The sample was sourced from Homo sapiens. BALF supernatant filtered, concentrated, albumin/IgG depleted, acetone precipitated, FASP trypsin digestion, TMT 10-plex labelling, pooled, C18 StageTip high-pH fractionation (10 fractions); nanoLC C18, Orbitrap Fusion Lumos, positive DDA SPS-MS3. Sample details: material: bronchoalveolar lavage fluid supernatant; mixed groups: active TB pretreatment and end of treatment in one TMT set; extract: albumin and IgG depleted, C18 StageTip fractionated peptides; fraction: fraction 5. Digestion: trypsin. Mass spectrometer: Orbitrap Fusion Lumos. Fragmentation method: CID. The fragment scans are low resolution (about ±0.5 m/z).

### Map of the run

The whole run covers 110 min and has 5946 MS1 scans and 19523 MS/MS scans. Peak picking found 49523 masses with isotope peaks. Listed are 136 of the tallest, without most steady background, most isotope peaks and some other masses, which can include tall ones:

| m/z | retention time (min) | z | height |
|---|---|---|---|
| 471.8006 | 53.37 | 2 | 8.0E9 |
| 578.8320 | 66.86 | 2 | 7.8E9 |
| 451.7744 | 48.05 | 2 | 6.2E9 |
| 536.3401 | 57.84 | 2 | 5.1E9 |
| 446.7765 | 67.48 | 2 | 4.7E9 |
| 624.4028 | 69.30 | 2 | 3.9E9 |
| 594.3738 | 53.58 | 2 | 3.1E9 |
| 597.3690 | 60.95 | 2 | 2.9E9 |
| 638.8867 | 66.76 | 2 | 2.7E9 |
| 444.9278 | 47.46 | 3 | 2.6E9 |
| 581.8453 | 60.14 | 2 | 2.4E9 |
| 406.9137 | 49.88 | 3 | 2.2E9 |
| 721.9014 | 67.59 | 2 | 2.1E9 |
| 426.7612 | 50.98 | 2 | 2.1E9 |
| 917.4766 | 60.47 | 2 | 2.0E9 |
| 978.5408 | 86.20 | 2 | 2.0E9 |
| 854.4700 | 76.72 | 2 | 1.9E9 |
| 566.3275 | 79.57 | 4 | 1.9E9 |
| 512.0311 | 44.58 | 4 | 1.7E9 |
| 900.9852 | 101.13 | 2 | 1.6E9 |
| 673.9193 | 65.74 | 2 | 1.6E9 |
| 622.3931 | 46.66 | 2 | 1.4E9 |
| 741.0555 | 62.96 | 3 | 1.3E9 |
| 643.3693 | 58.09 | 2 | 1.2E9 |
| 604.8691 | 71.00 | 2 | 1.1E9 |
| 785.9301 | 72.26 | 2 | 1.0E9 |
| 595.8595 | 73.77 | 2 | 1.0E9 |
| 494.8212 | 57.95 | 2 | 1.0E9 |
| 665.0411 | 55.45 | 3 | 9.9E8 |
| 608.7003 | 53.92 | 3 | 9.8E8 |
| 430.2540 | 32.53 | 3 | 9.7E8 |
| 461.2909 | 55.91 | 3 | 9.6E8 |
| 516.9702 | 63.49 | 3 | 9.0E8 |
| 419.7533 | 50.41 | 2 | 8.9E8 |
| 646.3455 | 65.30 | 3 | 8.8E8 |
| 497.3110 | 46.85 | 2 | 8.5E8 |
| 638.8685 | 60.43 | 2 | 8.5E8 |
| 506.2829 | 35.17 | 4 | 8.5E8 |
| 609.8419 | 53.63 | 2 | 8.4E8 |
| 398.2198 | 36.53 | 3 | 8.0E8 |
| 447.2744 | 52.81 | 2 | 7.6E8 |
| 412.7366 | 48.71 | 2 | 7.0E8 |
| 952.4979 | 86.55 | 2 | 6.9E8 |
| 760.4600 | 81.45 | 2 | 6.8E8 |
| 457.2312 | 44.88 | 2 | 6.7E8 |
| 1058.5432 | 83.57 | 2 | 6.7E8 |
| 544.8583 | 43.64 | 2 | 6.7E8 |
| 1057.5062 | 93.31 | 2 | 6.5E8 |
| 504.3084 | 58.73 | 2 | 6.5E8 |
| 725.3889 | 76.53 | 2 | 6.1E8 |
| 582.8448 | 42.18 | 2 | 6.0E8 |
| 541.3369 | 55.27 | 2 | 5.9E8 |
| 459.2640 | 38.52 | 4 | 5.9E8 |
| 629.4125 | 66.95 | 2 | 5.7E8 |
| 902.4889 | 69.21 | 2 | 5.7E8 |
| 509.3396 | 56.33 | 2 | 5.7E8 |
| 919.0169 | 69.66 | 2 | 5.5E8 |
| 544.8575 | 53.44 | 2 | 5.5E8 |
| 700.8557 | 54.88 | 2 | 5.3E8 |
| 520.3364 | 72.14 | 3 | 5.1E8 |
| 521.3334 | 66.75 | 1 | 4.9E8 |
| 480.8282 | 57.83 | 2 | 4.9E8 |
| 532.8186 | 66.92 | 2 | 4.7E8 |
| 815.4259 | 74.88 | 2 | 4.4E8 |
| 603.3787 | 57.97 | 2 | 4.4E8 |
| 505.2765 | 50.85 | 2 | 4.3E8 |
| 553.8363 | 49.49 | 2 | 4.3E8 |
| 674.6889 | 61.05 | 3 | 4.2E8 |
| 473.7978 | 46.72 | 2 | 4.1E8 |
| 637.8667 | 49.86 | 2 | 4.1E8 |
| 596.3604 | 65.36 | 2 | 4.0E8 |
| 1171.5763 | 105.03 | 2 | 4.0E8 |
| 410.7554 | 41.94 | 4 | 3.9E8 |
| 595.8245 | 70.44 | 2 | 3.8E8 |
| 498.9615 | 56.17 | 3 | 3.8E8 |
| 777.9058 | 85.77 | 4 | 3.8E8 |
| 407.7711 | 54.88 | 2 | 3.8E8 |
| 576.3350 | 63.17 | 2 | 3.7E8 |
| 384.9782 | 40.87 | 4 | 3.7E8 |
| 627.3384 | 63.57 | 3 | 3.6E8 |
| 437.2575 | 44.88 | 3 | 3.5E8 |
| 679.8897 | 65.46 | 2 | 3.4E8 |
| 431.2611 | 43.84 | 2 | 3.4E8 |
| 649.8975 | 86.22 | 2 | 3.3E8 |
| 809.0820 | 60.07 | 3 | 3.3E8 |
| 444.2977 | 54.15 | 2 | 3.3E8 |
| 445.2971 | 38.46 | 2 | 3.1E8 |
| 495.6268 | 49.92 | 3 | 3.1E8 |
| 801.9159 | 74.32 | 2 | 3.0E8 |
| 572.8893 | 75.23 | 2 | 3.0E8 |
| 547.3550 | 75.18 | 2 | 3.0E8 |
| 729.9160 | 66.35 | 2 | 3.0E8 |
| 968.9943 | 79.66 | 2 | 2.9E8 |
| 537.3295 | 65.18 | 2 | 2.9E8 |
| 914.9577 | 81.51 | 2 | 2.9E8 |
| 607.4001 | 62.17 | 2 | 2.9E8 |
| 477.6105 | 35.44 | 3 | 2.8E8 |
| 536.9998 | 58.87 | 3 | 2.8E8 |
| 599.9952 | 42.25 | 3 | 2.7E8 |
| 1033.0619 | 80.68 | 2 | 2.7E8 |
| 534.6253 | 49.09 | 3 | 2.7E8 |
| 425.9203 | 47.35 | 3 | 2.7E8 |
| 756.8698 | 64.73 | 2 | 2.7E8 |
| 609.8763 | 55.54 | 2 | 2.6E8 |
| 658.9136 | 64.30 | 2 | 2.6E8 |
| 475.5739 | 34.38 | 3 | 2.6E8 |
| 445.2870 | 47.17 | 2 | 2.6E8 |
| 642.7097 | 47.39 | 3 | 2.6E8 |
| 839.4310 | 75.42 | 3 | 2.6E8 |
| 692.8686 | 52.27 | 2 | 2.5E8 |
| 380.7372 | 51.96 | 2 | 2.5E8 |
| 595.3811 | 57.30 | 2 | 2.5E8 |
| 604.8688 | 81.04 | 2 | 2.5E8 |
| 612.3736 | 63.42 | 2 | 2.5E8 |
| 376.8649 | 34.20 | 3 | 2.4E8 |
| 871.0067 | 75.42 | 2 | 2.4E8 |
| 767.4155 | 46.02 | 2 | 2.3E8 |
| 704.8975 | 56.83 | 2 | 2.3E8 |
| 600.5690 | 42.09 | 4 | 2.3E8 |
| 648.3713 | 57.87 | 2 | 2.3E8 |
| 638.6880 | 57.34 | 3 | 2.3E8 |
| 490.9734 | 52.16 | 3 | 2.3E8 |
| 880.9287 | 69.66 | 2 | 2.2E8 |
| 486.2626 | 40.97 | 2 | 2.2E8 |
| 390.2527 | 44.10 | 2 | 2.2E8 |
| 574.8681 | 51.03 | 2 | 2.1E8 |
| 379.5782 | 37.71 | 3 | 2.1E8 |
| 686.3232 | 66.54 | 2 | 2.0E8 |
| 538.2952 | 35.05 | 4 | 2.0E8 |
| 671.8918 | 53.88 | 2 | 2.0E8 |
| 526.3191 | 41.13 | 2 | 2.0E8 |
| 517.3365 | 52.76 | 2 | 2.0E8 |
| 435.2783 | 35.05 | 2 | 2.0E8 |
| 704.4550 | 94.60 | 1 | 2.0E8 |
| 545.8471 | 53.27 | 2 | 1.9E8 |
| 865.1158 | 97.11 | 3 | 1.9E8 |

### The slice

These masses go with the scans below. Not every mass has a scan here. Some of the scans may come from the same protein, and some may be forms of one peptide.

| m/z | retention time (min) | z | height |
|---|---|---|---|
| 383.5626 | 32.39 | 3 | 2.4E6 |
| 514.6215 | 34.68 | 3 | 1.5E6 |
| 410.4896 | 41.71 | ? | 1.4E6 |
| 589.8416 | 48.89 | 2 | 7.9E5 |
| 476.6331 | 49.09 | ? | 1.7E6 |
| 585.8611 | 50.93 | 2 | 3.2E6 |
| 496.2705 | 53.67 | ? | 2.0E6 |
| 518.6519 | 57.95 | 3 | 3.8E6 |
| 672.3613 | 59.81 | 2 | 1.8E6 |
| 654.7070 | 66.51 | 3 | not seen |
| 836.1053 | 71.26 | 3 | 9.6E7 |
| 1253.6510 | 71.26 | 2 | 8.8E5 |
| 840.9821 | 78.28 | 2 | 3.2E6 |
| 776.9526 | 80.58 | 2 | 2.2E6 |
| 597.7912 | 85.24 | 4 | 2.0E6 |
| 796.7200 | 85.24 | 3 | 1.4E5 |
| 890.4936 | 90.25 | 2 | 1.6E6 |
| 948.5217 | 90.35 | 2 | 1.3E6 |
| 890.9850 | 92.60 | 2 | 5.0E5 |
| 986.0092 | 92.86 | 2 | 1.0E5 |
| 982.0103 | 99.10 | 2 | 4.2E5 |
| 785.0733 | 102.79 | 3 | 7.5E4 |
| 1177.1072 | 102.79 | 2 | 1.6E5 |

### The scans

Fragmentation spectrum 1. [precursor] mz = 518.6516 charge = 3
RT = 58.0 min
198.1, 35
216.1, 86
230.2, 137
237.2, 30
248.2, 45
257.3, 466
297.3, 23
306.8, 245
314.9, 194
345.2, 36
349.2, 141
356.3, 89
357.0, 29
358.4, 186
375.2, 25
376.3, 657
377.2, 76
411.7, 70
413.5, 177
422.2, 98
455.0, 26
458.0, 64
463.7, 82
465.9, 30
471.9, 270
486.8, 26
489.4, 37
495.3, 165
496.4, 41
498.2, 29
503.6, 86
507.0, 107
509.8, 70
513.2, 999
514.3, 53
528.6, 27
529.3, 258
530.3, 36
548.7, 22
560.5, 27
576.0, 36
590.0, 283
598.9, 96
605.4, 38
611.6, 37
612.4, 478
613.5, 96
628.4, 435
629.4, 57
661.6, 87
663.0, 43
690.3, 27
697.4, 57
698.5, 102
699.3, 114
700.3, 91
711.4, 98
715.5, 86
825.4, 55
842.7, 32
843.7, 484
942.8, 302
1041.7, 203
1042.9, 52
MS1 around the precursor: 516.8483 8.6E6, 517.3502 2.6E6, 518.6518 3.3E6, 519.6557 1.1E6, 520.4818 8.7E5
Best candidate: [+229.1629]-N[+0.9840]LAVSQVVHK[+229.1629]
Probability correct: 99%
Protein: Alpha-1-antichymotrypsin (SERPINA3, P01011)
Interpreted peaks:
376.3: y1 +K[+229.1629]
257.3: y2(2+) +H
612.4: y3 +V
306.8: y3(2+)
711.4: y4 +V
356.3: y4(2+)
463.7: y6(2+) +SQ
605.4: y9(2+) +LAV
345.2: b1 +[+229.1629]-N[+0.9840]
529.3: b3 +LA
628.4: b4 +V
314.9: b4(2+)
715.5: b5 +S
422.2: b6(2+) +Q
471.9: b7(2+) +V
1041.7: b8 +V
590.0: b9(2+) +H
495.3: y2-H2O
697.4: b5-H2O
349.2: b5-H2O(2+)
413.5: b6-H2O(2+)
358.4: b5(2+) or y1-H2O
377.2: y1 13C
530.3: b3 13C
613.5: y3 13C
629.4: b4 13C

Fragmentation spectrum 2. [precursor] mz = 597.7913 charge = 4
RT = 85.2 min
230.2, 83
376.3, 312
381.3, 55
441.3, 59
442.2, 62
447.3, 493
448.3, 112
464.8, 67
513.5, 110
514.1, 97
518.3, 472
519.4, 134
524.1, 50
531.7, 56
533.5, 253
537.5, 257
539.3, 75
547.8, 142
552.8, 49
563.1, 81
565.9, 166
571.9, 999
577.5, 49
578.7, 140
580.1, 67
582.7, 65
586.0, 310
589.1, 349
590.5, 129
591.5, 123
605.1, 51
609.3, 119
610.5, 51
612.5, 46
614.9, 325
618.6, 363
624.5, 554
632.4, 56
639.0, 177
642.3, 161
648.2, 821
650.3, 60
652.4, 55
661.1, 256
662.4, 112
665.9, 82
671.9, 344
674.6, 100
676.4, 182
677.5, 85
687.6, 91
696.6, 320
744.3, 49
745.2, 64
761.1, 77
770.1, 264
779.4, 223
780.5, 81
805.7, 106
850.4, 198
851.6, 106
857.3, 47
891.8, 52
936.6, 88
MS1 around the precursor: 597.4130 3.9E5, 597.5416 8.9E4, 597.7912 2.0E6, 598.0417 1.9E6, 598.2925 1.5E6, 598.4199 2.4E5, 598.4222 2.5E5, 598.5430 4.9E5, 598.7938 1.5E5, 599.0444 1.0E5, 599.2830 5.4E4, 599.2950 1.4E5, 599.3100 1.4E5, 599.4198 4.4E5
Best candidate: [+229.1629]-LYGSEAFATDFQDSAAAK[+229.1629] and a calcium ion in place of two protons (+37.947 Da), position not fixed by the fragments
Probability correct: 90%
Protein: Alpha-1-antichymotrypsin (SERPINA3, P01011)
Interpreted peaks:
376.3: y1 +K[+229.1629]
447.3: y2 +A
518.3: y3 +A
676.4: y5 +SA
610.5: y9(2+)
661.1: y10(2+) +T
696.6: y11(2+) +A
770.1: y12(2+) +F
805.7: y13(2+) +A
650.3: b4
779.4: b5 +E
850.4: b6 +A
632.4: b4-H2O
448.3: y2 13C
519.4: y3 13C
677.5: y5 13C
780.5: b5 13C
851.6: b6 13C

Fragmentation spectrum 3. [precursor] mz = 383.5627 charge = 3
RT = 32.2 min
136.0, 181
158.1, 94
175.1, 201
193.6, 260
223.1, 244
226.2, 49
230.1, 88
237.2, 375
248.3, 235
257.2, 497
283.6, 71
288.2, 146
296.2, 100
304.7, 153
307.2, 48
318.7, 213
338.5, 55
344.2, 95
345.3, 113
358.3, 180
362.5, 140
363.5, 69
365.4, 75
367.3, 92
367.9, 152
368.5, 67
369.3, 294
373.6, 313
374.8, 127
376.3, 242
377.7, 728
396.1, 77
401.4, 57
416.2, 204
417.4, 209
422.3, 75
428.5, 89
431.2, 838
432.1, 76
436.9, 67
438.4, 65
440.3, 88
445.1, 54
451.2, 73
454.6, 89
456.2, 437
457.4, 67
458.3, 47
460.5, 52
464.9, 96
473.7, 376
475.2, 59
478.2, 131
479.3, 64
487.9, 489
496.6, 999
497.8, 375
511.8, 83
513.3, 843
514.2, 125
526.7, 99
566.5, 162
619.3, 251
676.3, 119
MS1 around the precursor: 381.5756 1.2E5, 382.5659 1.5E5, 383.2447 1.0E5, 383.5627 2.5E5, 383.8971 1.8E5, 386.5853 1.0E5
Best candidate: [+229.1629]-RSYPQLR
Probability correct: 99%
Protein: Annexin A1 (ANXA1, P04083)
Interpreted peaks:
175.1: y1 +R
288.2: y2 +L
416.2: y3 +Q
513.3: y4 +P
257.2: y4(2+)
676.3: y5 +Y
193.6: b1(2+) +[+229.1629]-R
237.2: b2(2+) +S
318.7: b3(2+) +Y
367.3: b4(2+) +P
431.2: b5(2+) +Q
487.9: b6(2+) +L
158.1: y1-NH3
456.2: b2-NH3
619.3: b3-NH3
358.3: a1 or b4-H2O(2+)
377.7: p-H2O(3+)
136.0: imm(Y)
457.4: b2-NH3 13C
514.2: y4 13C

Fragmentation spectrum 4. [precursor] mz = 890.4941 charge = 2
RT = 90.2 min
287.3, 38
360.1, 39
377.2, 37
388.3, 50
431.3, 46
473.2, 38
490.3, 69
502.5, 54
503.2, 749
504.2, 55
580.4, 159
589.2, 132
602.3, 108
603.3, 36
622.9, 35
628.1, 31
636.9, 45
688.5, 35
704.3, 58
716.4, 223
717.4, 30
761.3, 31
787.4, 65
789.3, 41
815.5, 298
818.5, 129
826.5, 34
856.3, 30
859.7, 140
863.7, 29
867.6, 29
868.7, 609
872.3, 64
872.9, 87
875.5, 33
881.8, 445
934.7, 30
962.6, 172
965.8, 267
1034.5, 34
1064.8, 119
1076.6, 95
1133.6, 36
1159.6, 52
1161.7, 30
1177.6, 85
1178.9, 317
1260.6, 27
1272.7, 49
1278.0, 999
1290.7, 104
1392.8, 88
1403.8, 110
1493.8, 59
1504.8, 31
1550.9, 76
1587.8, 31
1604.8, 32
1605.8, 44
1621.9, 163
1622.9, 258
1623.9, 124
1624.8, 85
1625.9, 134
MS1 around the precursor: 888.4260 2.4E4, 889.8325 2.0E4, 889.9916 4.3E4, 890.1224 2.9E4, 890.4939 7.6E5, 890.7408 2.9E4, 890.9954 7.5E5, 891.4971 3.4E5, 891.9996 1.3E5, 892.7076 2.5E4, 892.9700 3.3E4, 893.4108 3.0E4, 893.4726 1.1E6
Best candidate: [+229.1629]-GTDVNVFNTILTTR
Probability correct: 99%
Protein: Annexin A1 (ANXA1, P04083)
Interpreted peaks:
377.2: y3 +TTR
490.3: y4 +L
818.5: y7 +NTI
1064.8: y9 +VF
1178.9: y10 +N
1392.8: y12 +DV
1493.8: y13 +T
287.3: b1 +[+229.1629]-G
388.3: b2 +T
503.2: b3 +D
602.3: b4 +V
716.4: b5 +N
815.5: b6 +V
962.6: b7 +F
1076.6: b8 +N
1177.6: b9 +T
1290.7: b10 +I
1403.8: b11 +L
1504.8: b12 +T
1605.8: b13 +T
473.2: y4-NH3
1161.7: y10-NH3
1260.6: y11-NH3
1159.6: b9-H2O
1272.7: b10-H2O
1587.8: b13-H2O
688.5: a5
787.4: a6
881.8: p-H2O(2+)
504.2: b3 13C
717.4: b5 13C

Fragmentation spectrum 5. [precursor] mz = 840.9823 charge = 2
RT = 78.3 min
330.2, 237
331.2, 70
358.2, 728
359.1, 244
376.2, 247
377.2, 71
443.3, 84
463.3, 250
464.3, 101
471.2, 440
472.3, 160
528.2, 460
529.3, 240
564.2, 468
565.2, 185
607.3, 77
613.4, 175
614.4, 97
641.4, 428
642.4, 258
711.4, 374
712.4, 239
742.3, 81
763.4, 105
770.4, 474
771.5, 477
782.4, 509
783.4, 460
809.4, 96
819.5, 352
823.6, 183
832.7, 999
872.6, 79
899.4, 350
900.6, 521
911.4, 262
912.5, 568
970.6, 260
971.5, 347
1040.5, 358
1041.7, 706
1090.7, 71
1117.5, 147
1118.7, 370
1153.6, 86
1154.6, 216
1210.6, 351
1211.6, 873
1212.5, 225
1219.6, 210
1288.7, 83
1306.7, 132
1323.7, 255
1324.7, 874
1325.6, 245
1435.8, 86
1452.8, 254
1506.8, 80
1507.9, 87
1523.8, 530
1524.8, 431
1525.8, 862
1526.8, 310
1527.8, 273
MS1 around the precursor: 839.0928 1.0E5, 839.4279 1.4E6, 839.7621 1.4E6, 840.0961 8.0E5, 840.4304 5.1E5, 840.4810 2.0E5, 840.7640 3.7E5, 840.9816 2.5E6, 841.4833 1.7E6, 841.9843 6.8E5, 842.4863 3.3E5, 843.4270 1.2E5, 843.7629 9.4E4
Best candidate: [+229.1629]-QLGIEEAFTSK[+229.1629]
Probability correct: 99%
Protein: Alpha-1-antichymotrypsin (SERPINA3, P01011)
Interpreted peaks:
376.2: y1 +K[+229.1629]
463.3: y2 +S
564.2: y3 +T
711.4: y4 +F
782.4: y5 +A
911.4: y6 +E
1040.5: y7 +E
1153.6: y8 +I
1210.6: y9 +G
1323.7: y10 +L
358.2: b1 +[+229.1629]-Q
471.2: b2 +L
528.2: b3 +G
641.4: b4 +I
770.4: b5 +E
899.4: b6 +E
970.6: b7 +A
1117.5: b8 +F
1306.7: y10-NH3
330.2: a1
443.3: a2
613.4: a4
359.1: b1 13C
377.2: y1 13C
464.3: y2 13C
472.3: b2 13C
565.2: y3 13C

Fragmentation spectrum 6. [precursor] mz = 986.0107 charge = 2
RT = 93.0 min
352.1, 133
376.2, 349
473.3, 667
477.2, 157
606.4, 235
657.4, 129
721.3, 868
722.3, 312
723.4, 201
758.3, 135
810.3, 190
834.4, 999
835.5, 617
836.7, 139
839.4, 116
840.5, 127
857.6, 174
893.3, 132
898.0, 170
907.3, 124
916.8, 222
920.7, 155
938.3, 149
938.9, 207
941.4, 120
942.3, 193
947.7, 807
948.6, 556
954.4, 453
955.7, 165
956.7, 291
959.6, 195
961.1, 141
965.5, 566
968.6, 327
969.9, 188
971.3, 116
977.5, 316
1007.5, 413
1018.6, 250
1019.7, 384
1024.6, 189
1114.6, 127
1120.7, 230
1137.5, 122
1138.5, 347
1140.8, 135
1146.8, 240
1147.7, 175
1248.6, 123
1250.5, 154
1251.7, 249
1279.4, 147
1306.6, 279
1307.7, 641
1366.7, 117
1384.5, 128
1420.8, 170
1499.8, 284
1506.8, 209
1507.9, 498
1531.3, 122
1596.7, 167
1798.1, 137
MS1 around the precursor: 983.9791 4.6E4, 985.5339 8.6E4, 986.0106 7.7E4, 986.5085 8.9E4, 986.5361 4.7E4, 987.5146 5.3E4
Best candidate: MYGISLC[+57.0215]QAILDETK[+229.1629]
Probability correct: 99%
Protein: Annexin A1 (ANXA1, P04083)
Interpreted peaks:
376.2: y1 +K[+229.1629]
477.2: y2 +T
606.4: y3 +E
721.3: y4 +D
834.4: y5 +L
947.7: y6 +I
1018.6: y7 +A
1146.8: y8 +Q
1306.6: y9 +C[+57.0215]
1506.8: y11 +SL
920.7: y14(2+) +YGI
352.1: b3 +MYG
1137.5: b10
1250.5: b11 +L
1007.5: b9-NH3
977.5: p-H2O(2+)
722.3: y4 13C
835.5: y5 13C
948.6: y6 13C
1147.7: y8 13C

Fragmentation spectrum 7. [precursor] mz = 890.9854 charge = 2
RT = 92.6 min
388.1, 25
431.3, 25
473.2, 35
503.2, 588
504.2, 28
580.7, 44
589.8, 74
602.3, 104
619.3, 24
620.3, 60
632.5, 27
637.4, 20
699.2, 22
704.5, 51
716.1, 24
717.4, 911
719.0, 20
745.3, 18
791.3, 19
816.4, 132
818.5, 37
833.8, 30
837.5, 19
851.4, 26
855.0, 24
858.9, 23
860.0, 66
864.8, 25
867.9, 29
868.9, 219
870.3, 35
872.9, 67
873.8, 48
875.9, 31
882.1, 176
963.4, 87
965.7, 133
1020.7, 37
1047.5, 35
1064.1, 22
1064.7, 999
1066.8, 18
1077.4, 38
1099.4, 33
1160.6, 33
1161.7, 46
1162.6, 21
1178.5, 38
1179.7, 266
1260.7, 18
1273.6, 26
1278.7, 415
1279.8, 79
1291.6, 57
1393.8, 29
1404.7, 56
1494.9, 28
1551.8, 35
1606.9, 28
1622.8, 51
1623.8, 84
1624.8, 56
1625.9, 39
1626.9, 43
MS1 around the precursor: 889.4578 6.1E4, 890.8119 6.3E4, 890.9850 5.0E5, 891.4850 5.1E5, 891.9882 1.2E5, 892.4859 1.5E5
Relative to scan 4, this peptide measures about 0.98 Da heavier. Shared peaks include scan 4's b2, b3, b4, y7 and y9.
Best candidate: [+229.1629]-GTDVN[+0.9840]VFNTILTTR
Probability correct: 99%
Protein: Annexin A1 (ANXA1, P04083)
Interpreted peaks:
704.5: y6
818.5: y7 +N
965.7: y8 +F
1064.7: y9 +V
1179.7: y10 +N[+0.9840]
1278.7: y11 +V
1393.8: y12 +D
1494.9: y13 +T
388.1: b2 +[+229.1629]-GT
503.2: b3 +D
602.3: b4 +V
717.4: b5 +N[+0.9840]
816.4: b6 +V
963.4: b7 +F
1178.5: b9 +NT
1291.6: b10 +I
1404.7: b11 +L
1606.9: b13 +TT
473.2: y4-NH3
1047.5: y9-NH3
1161.7: y10-H2O
1260.7: y11-H2O
1160.6: b9-H2O
1273.6: b10-H2O
882.1: p-H2O(2+)
504.2: b3 13C
1279.8: y11 13C

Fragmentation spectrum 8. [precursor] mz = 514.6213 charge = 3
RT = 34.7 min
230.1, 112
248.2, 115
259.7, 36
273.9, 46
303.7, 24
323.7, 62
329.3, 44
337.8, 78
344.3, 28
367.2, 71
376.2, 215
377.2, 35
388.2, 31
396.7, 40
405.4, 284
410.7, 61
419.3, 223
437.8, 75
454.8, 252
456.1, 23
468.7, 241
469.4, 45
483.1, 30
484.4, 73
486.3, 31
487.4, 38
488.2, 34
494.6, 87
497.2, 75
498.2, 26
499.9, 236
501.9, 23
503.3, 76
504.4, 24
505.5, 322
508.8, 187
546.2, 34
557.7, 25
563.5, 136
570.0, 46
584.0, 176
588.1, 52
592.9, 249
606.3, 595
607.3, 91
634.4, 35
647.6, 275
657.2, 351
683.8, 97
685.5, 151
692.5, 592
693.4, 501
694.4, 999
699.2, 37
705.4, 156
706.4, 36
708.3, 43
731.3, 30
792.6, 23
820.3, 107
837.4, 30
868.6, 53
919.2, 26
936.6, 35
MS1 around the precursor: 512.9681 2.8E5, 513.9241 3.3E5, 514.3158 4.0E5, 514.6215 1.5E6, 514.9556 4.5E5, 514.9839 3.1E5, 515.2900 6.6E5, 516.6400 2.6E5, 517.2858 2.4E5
Best candidate: [+229.1629]-RC[+57.0215]QYVTEK[+229.1629]
Probability correct: 99%
Protein: Fructose-bisphosphate aldolase A (ALDOA, P04075) (or a close relative)
Interpreted peaks:
376.2: y1 +K[+229.1629]
505.5: y2 +E
606.3: y3 +T
705.4: y4 +V
546.2: b2 +[+229.1629]-RC[+57.0215]
837.4: b4 +QY
419.3: b4(2+)
936.6: b5 +V
468.7: b5(2+)
584.0: b7(2+) +TE
657.2: b3-NH3
508.8: p-H2O(3+)
377.2: y1 13C
607.3: y3 13C
706.4: y4 13C

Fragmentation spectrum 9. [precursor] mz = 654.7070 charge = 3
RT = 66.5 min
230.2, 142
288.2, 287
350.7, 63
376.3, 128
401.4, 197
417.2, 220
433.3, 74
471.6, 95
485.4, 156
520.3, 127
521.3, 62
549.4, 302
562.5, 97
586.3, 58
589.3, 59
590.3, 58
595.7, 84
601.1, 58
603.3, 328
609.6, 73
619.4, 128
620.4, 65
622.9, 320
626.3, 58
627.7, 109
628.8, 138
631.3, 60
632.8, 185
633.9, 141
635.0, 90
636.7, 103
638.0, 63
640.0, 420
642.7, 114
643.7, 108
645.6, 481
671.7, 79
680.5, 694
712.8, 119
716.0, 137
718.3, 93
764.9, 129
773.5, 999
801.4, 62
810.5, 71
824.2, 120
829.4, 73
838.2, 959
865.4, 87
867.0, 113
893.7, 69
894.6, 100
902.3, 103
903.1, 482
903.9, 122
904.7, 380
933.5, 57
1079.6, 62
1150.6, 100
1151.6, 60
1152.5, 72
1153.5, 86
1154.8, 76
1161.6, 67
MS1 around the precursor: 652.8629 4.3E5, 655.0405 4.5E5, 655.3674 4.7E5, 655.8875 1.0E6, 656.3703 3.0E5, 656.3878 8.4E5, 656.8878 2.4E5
Best candidate: [+229.1629]-LK[+229.1629]TPAQFDADELR
Probability correct: 99%
Protein: Annexin A1 (ANXA1, P04083)
Interpreted peaks:
288.2: y2 +LR
417.2: y3 +E
603.3: y5 +AD
718.3: y6 +D
865.4: y7 +F
433.3: y7(2+)
1161.6: y10 +PAQ
810.5: y12(2+) +K[+229.1629]T
401.4: b3(2+) +[+229.1629]-LK[+229.1629]T
485.4: b5(2+) +PA
549.4: b6(2+) +Q
622.9: b7(2+) +F
680.5: b8(2+) +D
716.0: b9(2+) +A
838.2: b11(2+) +DE
894.6: b12(2+) +L
586.3: y5-NH3
671.7: b8-H2O(2+)
773.5: a3 or b10(2+)

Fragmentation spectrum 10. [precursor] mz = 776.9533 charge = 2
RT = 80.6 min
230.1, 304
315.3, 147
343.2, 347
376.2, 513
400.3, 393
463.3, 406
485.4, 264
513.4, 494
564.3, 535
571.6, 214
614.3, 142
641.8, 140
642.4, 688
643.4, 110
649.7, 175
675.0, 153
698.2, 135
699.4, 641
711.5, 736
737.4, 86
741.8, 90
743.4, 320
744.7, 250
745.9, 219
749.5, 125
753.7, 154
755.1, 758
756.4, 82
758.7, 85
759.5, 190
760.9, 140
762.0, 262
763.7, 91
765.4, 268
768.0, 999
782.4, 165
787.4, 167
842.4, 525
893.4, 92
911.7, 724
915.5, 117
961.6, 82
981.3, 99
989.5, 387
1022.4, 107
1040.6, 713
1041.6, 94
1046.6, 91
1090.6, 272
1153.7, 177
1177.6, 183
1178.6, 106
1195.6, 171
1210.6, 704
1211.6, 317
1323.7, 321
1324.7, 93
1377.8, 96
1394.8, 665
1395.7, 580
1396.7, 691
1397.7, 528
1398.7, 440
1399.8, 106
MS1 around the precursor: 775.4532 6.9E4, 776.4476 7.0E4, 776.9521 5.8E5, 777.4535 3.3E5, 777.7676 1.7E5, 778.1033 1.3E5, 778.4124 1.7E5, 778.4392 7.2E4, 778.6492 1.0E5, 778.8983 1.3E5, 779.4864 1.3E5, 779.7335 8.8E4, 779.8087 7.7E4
Relative to scan 5, the neutral mass is about 128.06 Da lighter. Recurring here: scan 5's y1, y2, y3, y4, y5, y7, y8 and y9. Shifted by that mass: scan 5's b2 to 343.2 (b1 here), b3 to 400.3 (b2 here), b4 to 513.4 (b3 here), b5 to 642.4 (b4 here), b7 to 842.4 (b6 here).
Best candidate: [+229.1629]-LGIEEAFTSK[+229.1629]
Probability correct: 99%
Protein: Alpha-1-antichymotrypsin (SERPINA3, P01011)
Interpreted peaks:
376.2: y1 +K[+229.1629]
463.3: y2 +S
564.3: y3 +T
711.5: y4 +F
782.4: y5 +A
1040.6: y7 +EE
1153.7: y8 +I
1210.6: y9 +G
343.2: b1 +[+229.1629]-L
400.3: b2 +G
513.4: b3 +I
642.4: b4 +E
842.4: b6 +EA
989.5: b7 +F
1090.6: b8 +T
1177.6: b9 +S
315.3: a1
485.4: a3
614.3: a4
768.0: p-H2O(2+)
643.4: b4 13C
1041.6: y7 13C
1178.6: b9 13C
1211.6: y9 13C

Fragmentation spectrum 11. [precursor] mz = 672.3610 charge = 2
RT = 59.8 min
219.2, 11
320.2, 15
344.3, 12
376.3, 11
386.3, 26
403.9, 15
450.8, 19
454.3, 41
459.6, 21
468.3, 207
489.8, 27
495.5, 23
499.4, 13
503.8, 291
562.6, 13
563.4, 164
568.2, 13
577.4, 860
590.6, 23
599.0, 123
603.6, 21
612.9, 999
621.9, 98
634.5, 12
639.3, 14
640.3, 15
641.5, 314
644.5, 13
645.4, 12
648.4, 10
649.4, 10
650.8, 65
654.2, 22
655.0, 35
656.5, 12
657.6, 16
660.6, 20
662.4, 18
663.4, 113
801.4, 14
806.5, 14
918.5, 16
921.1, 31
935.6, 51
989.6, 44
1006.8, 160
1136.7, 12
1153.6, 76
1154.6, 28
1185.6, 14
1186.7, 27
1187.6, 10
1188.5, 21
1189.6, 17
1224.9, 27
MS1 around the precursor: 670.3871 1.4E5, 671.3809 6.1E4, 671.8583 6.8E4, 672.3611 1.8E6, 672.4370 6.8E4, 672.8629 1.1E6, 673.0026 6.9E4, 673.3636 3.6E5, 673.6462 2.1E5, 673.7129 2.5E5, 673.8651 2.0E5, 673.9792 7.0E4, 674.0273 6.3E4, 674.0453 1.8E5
Best candidate: [+229.1629]-RLYGSEAFAT
Probability correct: 99%
Protein: Alpha-1-antichymotrypsin (SERPINA3, P01011)
Interpreted peaks:
386.3: b1 +[+229.1629]-R
935.6: b6
468.3: b6(2+)
1006.8: b7 +A
503.8: b7(2+)
1153.6: b8 +F
577.4: b8(2+)
1224.9: b9 +A
612.9: b9(2+)
989.6: b7-NH3
663.4: p-H2O(2+)
1154.6: b8 13C

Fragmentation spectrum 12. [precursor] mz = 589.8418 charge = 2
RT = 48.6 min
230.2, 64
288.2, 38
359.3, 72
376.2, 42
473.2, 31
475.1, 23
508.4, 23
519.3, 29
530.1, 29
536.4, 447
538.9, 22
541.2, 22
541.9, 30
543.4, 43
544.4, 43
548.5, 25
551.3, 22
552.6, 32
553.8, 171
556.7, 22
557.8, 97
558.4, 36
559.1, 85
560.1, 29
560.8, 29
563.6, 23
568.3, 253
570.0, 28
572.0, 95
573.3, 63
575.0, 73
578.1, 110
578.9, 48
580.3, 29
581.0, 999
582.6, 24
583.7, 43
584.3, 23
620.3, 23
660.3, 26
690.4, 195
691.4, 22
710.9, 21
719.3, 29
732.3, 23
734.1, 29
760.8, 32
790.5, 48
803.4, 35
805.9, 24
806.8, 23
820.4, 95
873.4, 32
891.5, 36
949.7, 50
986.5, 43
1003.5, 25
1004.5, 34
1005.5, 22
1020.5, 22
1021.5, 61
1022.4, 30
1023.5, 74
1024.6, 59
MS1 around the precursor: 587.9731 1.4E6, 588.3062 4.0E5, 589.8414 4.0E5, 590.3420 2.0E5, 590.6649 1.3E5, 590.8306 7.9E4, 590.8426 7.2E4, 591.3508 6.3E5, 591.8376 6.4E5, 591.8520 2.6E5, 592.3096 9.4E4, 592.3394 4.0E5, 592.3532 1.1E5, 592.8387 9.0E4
Best candidate: [+229.1629]-AM[+15.9949]ATVTALR
Probability correct: 99%
Protein: Fructose-bisphosphate aldolase A (ALDOA, P04075) (or a close relative)
Interpreted peaks:
288.2: y2 +LR
359.3: y3 +A
559.1: y5 +VT
660.3: y6 +T
519.3: b3 +[+229.1629]-AM[+15.9949]A
620.3: b4 +T
719.3: b5 +V
820.4: b6 +T
891.5: b7 +A
1004.5: b8 +L
873.4: b7-H2O
986.5: b8-H2O
581.0: p-H2O(2+)
560.1: y5 13C
1005.5: b8 13C

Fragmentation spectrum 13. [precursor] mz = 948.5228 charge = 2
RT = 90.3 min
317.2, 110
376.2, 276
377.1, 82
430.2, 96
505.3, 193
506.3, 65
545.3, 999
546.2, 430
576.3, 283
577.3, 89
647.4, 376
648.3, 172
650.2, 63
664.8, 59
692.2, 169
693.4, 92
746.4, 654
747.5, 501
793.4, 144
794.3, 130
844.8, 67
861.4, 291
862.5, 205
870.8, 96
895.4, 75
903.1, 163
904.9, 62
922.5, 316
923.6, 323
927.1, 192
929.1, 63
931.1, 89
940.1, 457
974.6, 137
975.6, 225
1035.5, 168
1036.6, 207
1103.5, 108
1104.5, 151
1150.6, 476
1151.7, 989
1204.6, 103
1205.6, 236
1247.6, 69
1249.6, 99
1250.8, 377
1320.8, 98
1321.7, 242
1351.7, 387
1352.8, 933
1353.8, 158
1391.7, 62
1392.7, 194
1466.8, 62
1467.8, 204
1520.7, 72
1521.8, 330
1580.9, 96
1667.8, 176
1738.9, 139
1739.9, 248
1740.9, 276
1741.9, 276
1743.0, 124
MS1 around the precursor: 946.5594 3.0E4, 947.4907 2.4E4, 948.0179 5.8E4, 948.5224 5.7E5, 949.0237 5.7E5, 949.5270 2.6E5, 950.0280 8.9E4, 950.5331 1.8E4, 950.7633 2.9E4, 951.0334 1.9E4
Best candidate: [+229.1629]-SLDFTELDVAAEK[+229.1629]
Probability correct: 99%
Protein: Angiotensinogen (AGT, P01019)
Interpreted peaks:
376.2: y1 +K[+229.1629]
505.3: y2 +E
576.3: y3 +A
647.4: y4 +A
746.4: y5 +V
861.4: y6 +D
974.6: y7 +L
1103.5: y8 +E
1204.6: y9 +T
1351.7: y10 +F
1466.8: y11 +D
317.2: b1 +[+229.1629]-S
430.2: b2 +L
545.3: b3 +D
692.2: b4 +F
793.4: b5 +T
922.5: b6 +E
1035.5: b7 +L
1150.6: b8 +D
1249.6: b9 +V
1320.8: b10 +A
1391.7: b11 +A
1520.7: b12 +E
377.1: y1 13C
506.3: y2 13C
546.2: b3 13C
577.3: y3 13C
648.3: y4 13C
693.4: b4 13C
862.5: y6 13C

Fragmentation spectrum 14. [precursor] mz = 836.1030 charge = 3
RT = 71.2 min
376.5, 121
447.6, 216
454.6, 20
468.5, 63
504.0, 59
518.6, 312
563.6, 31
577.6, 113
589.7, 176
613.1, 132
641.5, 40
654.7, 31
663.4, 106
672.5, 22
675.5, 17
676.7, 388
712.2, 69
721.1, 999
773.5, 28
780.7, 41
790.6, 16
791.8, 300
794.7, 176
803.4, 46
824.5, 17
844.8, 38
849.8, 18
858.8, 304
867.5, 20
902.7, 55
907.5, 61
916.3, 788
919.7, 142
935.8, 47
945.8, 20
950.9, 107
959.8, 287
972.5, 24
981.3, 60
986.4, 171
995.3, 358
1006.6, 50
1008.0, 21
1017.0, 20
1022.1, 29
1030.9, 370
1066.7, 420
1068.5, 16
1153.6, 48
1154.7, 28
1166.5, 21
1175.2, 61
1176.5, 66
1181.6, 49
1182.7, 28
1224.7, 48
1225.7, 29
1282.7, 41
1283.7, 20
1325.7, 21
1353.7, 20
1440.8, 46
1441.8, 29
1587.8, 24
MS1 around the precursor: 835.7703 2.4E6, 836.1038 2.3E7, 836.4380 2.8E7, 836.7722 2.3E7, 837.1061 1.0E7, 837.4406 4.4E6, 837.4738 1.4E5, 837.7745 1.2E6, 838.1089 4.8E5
Compared with scan 11, this peptide measures about 1162.58 Da heavier. Recurring here: scan 11's b6, b6(2+), b7(2+), b8(2+) and b9(2+).
Best candidate: [+229.1629]-RLYGSEAFATDFQDSAAAK[+229.1629]
Probability correct: 99%
Protein: Alpha-1-antichymotrypsin (SERPINA3, P01011)
Interpreted peaks:
376.5: y1 +K[+229.1629]
447.6: y2 +A
518.6: y3 +A
589.7: y4 +A
676.7: y5 +S
791.8: y6 +D
919.7: y7 +Q
935.8: b6
468.5: b6(2+)
504.0: b7(2+) +A
577.6: b8(2+) +F
613.1: b9(2+) +A
663.4: b10(2+) +T
721.1: b11(2+) +D
794.7: b12(2+) +F
858.8: b13(2+) +Q
916.3: b14(2+) +D
959.8: b15(2+) +S
995.3: b16(2+) +A
1030.9: b17(2+) +A
902.7: y7-NH3
654.7: b10-H2O(2+)
712.2: b11-H2O(2+)
950.9: b15-H2O(2+)
986.4: b16-H2O(2+)

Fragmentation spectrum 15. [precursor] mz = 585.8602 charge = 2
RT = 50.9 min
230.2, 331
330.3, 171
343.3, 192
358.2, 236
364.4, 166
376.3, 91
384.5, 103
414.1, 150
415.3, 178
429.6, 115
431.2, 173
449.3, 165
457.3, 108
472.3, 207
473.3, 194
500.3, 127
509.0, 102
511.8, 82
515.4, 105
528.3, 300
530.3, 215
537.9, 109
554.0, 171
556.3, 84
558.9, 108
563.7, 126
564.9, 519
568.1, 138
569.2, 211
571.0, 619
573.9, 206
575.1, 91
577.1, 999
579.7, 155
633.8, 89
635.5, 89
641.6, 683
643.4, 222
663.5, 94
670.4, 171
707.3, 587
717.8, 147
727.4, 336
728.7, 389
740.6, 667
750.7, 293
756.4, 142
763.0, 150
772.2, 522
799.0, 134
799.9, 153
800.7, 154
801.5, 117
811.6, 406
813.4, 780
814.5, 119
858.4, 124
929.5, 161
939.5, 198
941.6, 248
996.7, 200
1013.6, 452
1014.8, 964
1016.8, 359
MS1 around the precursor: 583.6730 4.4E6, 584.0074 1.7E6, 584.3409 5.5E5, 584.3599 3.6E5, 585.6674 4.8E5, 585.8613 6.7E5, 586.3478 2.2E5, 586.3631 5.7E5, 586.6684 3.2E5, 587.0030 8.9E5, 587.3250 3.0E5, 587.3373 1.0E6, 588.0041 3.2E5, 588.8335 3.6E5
Best candidate: [+229.1629]-QGLLVAQGR
Probability correct: 99%
Protein: Angiotensinogen (AGT, P01019)
Interpreted peaks:
431.2: y4
530.3: y5 +V
643.4: y6 +L
756.4: y7 +L
813.4: y8 +G
358.2: b1 +[+229.1629]-Q
415.3: b2 +G
528.3: b3 +L
641.6: b4 +L
740.6: b5 +V
811.6: b6 +A
939.5: b7 +Q
996.7: b8 +G
330.3: a1
500.3: a3
577.1: p-H2O(2+)
814.5: y8 13C

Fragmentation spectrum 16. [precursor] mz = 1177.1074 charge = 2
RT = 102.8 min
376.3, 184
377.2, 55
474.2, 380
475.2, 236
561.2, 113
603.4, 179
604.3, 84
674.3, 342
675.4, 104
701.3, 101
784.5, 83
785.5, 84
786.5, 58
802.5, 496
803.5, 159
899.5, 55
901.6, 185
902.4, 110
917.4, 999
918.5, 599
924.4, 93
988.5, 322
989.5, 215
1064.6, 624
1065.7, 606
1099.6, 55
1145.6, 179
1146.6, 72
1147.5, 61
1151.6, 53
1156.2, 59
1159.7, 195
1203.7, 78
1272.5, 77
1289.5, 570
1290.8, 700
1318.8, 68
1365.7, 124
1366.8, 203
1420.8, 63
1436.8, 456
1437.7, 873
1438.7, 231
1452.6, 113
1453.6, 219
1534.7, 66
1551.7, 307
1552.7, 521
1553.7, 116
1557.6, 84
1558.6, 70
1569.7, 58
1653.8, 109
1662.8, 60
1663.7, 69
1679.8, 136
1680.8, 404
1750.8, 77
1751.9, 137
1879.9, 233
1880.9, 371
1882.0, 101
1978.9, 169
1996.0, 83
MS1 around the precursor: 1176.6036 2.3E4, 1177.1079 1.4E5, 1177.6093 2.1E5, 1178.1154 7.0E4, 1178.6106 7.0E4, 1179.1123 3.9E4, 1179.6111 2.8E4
Best candidate: [+229.1629]-EDSLQDAWDYVQAQVK[+229.1629]
Probability correct: 99%
Protein: CD82 antigen (CD82, P27701)
Interpreted peaks:
376.3: y1 +K[+229.1629]
603.4: y3 +QV
802.5: y5 +QA
901.6: y6 +V
1064.6: y7 +Y
1365.7: y9 +WD
1436.8: y10 +A
1879.9: y14
474.2: b2 +[+229.1629]-ED
561.2: b3 +S
917.4: b6 +LQD
988.5: b7 +A
1289.5: b9 +WD
1452.6: b10 +Y
1750.8: b13 +VQA
899.5: b6-H2O
1272.5: b9-NH3
674.3: b4 or y4
784.5: y5-H2O or b5-H2O
785.5: y5-NH3 or b5-NH3
1551.7: y11 or b11
1679.8: b12 or y12
377.2: y1 13C
604.3: y3 13C
803.5: y5 13C
902.4: y6 13C
918.5: b6 13C
989.5: b7 13C

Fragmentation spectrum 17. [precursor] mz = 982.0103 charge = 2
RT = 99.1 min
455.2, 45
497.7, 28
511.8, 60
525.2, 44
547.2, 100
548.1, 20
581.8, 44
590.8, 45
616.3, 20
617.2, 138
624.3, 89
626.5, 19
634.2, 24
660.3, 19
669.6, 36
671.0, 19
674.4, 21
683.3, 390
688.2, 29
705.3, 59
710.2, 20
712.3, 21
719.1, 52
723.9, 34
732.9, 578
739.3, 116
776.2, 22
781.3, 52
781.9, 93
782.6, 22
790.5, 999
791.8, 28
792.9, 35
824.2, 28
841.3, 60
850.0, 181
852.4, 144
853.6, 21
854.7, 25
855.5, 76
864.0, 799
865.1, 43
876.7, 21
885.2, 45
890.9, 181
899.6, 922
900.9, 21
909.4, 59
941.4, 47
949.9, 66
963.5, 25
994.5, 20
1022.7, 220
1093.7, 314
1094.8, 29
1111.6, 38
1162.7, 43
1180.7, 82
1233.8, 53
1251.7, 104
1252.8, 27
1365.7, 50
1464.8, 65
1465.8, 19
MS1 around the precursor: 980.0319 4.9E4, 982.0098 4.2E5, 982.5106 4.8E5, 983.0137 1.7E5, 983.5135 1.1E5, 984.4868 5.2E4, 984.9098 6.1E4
Best candidate: [+229.1629]-GTHVDLGLASANVDFAF
Probability correct: 99%
Protein: Alpha-1-antichymotrypsin (SERPINA3, P01011)
Interpreted peaks:
712.3: y6
941.4: y9 +ASA
1111.6: y11 +GL
525.2: b3 +[+229.1629]-GTH
624.3: b4 +V
739.3: b5 +D
852.4: b6 +L
909.4: b7 +G
1022.7: b8 +L
1093.7: b9 +A
547.2: b9(2+)
1180.7: b10 +S
1251.7: b11 +A
1365.7: b12 +N
683.3: b12(2+)
1464.8: b13 +V
732.9: b13(2+)
790.5: b14(2+) +D
864.0: b15(2+) +F
899.6: b16(2+) +A
1162.7: b10-H2O
781.9: b14-NH3(2+) or b14-H2O(2+)
890.9: b16-NH3(2+) or b16-H2O(2+)
853.6: b6 13C
1094.8: b9 13C
1252.8: b11 13C
1465.8: b13 13C

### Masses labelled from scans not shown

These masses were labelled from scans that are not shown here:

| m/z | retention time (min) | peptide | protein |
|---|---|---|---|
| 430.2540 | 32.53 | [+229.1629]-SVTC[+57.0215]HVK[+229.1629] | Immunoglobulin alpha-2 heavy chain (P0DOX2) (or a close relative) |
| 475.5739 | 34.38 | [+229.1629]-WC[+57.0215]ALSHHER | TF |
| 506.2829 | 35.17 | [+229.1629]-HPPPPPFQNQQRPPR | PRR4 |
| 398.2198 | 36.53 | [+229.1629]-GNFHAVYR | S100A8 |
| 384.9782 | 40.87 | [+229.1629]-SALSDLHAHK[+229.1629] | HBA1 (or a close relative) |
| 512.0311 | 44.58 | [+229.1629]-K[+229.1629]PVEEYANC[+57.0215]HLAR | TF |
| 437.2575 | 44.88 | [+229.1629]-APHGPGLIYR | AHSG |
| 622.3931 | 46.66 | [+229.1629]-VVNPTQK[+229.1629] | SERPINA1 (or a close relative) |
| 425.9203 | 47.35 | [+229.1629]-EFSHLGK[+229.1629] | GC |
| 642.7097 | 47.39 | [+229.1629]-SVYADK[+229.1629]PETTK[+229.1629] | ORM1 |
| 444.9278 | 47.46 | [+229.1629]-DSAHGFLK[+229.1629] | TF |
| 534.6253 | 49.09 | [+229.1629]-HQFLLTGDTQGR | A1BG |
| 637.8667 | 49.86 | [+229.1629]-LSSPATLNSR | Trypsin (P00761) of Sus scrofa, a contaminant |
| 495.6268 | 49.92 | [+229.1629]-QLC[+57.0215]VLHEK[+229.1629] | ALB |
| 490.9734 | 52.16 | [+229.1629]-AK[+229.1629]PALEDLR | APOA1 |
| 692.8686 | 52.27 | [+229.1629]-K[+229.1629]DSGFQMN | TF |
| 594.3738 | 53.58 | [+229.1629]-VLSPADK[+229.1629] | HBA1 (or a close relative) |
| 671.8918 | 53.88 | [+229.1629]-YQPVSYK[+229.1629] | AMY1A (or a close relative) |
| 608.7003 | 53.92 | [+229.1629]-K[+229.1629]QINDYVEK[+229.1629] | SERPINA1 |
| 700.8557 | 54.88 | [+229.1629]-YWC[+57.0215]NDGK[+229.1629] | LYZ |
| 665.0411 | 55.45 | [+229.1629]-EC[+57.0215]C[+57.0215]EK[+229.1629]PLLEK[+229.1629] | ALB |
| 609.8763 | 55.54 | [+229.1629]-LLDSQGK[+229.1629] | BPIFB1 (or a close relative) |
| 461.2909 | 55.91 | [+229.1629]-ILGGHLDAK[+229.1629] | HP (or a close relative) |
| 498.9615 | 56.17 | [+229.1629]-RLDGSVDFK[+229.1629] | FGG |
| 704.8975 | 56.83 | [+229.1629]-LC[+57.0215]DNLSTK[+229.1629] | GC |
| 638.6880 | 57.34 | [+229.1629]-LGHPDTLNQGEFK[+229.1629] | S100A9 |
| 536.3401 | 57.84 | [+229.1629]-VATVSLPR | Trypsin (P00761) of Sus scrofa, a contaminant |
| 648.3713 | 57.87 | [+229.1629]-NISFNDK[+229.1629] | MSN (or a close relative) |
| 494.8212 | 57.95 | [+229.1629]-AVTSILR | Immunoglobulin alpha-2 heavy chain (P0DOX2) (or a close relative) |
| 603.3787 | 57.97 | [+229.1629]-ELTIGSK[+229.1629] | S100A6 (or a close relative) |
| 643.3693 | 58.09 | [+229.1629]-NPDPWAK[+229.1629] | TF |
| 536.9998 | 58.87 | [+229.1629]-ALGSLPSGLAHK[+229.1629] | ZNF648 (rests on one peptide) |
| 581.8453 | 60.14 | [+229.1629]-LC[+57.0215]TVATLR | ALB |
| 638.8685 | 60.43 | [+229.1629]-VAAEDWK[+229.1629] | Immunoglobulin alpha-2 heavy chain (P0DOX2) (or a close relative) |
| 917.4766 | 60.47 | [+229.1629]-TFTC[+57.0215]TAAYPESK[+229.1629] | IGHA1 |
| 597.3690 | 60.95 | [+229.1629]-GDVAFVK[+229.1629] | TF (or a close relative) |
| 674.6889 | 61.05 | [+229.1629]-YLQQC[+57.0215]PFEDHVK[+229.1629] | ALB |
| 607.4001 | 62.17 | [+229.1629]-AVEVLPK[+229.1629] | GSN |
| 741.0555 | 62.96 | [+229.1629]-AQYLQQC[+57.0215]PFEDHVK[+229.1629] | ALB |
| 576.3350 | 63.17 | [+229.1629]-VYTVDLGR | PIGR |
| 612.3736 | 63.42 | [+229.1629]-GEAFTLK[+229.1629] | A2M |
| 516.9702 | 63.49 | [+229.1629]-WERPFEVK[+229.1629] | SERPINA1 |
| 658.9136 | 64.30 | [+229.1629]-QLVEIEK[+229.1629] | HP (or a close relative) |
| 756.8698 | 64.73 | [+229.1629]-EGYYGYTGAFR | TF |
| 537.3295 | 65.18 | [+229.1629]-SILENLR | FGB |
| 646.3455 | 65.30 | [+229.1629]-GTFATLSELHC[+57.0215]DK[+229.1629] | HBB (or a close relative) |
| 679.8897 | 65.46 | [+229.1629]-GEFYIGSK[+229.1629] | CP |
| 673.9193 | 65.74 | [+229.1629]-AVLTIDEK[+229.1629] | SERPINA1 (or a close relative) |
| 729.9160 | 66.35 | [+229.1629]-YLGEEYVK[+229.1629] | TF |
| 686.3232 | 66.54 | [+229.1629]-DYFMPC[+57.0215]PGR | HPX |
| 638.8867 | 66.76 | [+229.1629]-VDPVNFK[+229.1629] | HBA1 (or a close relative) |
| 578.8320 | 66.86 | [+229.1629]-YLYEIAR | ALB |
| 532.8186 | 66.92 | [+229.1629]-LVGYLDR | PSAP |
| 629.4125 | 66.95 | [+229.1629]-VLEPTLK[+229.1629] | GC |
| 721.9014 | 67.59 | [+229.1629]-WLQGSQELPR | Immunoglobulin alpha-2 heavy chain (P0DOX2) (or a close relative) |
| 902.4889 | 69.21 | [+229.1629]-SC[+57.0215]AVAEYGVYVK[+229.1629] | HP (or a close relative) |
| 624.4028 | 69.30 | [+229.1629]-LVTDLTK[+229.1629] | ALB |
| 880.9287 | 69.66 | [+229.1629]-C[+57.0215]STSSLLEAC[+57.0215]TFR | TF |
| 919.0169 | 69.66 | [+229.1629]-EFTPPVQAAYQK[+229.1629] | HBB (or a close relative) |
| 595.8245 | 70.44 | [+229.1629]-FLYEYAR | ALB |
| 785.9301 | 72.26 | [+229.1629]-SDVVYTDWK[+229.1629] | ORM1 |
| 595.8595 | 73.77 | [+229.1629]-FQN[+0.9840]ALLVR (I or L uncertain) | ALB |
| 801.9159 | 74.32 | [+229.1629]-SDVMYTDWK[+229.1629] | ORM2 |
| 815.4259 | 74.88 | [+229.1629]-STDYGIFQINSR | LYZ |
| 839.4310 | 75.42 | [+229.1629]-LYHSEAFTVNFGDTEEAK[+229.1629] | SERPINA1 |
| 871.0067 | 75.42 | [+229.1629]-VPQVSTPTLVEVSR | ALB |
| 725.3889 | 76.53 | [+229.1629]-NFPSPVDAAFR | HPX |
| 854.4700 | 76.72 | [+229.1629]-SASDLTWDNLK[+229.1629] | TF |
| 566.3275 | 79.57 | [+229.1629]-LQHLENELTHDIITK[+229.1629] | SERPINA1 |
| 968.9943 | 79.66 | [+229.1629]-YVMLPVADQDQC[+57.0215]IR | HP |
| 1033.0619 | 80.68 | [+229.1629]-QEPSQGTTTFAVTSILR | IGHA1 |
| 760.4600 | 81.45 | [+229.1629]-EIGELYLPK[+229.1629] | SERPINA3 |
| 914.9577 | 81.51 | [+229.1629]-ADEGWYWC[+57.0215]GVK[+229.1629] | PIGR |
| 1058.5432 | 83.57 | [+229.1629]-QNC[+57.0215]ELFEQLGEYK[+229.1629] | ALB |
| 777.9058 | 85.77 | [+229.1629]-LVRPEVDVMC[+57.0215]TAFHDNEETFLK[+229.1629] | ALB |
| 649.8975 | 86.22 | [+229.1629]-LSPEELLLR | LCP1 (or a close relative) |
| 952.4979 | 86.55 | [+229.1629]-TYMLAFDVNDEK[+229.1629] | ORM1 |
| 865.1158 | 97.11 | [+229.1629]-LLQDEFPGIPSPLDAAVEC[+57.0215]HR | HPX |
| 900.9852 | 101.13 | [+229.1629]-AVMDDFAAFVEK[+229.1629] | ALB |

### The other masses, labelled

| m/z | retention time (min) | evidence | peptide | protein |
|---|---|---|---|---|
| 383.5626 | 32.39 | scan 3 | [+229.1629]-RSYPQLR | ANXA1 |
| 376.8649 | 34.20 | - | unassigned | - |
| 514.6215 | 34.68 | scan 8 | [+229.1629]-RC[+57.0215]QYVTEK[+229.1629] | ALDOA (or a close relative) |
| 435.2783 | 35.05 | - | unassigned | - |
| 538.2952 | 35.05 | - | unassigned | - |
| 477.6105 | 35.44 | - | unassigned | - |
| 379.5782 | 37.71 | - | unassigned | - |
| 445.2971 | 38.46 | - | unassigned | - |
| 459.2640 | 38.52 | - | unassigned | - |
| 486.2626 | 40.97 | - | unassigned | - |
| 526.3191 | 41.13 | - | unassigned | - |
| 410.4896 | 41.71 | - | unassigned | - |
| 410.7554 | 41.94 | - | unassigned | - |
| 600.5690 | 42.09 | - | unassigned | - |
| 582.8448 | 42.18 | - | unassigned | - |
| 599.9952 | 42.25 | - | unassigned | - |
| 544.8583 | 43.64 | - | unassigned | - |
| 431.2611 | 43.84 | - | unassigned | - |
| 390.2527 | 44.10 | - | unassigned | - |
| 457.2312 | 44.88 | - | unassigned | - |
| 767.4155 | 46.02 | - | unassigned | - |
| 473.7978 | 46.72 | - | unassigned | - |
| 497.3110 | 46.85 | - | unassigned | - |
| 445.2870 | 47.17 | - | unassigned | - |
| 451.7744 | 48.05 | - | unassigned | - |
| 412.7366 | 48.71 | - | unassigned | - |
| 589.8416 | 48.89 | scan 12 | [+229.1629]-AM[+15.9949]ATVTALR | ALDOA (or a close relative) |
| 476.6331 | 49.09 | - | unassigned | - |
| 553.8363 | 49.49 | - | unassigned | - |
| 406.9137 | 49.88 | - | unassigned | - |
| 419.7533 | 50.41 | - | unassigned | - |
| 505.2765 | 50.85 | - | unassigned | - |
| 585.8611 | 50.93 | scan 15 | [+229.1629]-QGLLVAQGR | AGT |
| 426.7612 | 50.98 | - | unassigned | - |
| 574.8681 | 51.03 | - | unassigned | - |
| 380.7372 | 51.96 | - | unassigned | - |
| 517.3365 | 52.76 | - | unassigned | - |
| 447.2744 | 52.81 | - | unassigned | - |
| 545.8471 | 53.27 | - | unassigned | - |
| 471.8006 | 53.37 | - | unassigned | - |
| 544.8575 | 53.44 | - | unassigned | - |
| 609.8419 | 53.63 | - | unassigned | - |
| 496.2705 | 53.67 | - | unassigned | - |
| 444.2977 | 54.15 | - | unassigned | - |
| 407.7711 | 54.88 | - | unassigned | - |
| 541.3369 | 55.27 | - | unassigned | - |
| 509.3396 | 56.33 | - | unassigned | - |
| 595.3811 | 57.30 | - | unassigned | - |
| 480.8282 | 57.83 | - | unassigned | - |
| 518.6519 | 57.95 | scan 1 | [+229.1629]-N[+0.9840]LAVSQVVHK[+229.1629] | SERPINA3 |
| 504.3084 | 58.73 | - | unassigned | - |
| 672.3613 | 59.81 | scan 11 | [+229.1629]-RLYGSEAFAT | SERPINA3 |
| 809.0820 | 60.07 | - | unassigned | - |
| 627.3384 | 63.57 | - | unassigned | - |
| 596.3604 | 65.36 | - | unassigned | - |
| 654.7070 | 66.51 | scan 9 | [+229.1629]-LK[+229.1629]TPAQFDADELR | ANXA1 |
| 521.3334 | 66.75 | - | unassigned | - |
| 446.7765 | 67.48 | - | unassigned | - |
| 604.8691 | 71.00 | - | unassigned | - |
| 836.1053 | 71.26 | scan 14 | [+229.1629]-RLYGSEAFATDFQDSAAAK[+229.1629] | SERPINA3 |
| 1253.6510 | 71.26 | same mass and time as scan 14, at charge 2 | [+229.1629]-RLYGSEAFATDFQDSAAAK[+229.1629] | SERPINA3 |
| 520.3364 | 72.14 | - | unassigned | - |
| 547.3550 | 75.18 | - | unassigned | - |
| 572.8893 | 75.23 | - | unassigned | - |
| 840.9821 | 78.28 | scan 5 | [+229.1629]-QLGIEEAFTSK[+229.1629] | SERPINA3 |
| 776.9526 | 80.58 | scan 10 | [+229.1629]-LGIEEAFTSK[+229.1629] | SERPINA3 |
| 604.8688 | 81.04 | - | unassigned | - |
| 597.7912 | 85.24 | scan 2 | [+229.1629]-LYGSEAFATDFQDSAAAK[+229.1629], carrying a calcium ion in place of two protons (+37.947 Da) at an undetermined site | SERPINA3 |
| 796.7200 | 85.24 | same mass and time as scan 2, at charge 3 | [+229.1629]-LYGSEAFATDFQDSAAAK[+229.1629], carrying a calcium ion in place of two protons (+37.947 Da) at an undetermined site | SERPINA3 |
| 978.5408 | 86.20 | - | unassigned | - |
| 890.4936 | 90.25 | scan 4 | [+229.1629]-GTDVNVFNTILTTR | ANXA1 |
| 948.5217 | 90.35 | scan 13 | [+229.1629]-SLDFTELDVAAEK[+229.1629] | AGT |
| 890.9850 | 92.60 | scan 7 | [+229.1629]-GTDVN[+0.9840]VFNTILTTR | ANXA1 |
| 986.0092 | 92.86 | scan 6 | MYGISLC[+57.0215]QAILDETK[+229.1629] | ANXA1 |
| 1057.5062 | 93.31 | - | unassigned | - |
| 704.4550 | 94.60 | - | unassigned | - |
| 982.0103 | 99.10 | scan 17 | [+229.1629]-GTHVDLGLASANVDFAF | SERPINA3 |
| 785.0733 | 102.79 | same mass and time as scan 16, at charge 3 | [+229.1629]-EDSLQDAWDYVQAQVK[+229.1629] | CD82 |
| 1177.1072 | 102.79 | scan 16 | [+229.1629]-EDSLQDAWDYVQAQVK[+229.1629] | CD82 |
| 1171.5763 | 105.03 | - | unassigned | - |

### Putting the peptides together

- Scans 1, 2, 5, 10, 11, 14 and 17: 7 peptides of Alpha-1-antichymotrypsin (SERPINA3, P01011). These scans cover residues 42-58, 159-177, 330-340 and 351-360 of its 423 residues.
- Scans 3, 4, 6, 7 and 9: 4 peptides of Annexin A1 (ANXA1, P04083). These scans cover residues 112-124, 215-234 and 318-332 of its 346 residues.
- Scans 8 and 12: 2 peptides of Fructose-bisphosphate aldolase A (ALDOA, P04075). These scans cover residues 201-208 and 250-258 of its 364 residues. Each could also come from a close relative.
- Scans 13 and 15: 2 peptides of Angiotensinogen (AGT, P01019). These scans cover residues 179-187 and 229-241 of its 476 residues.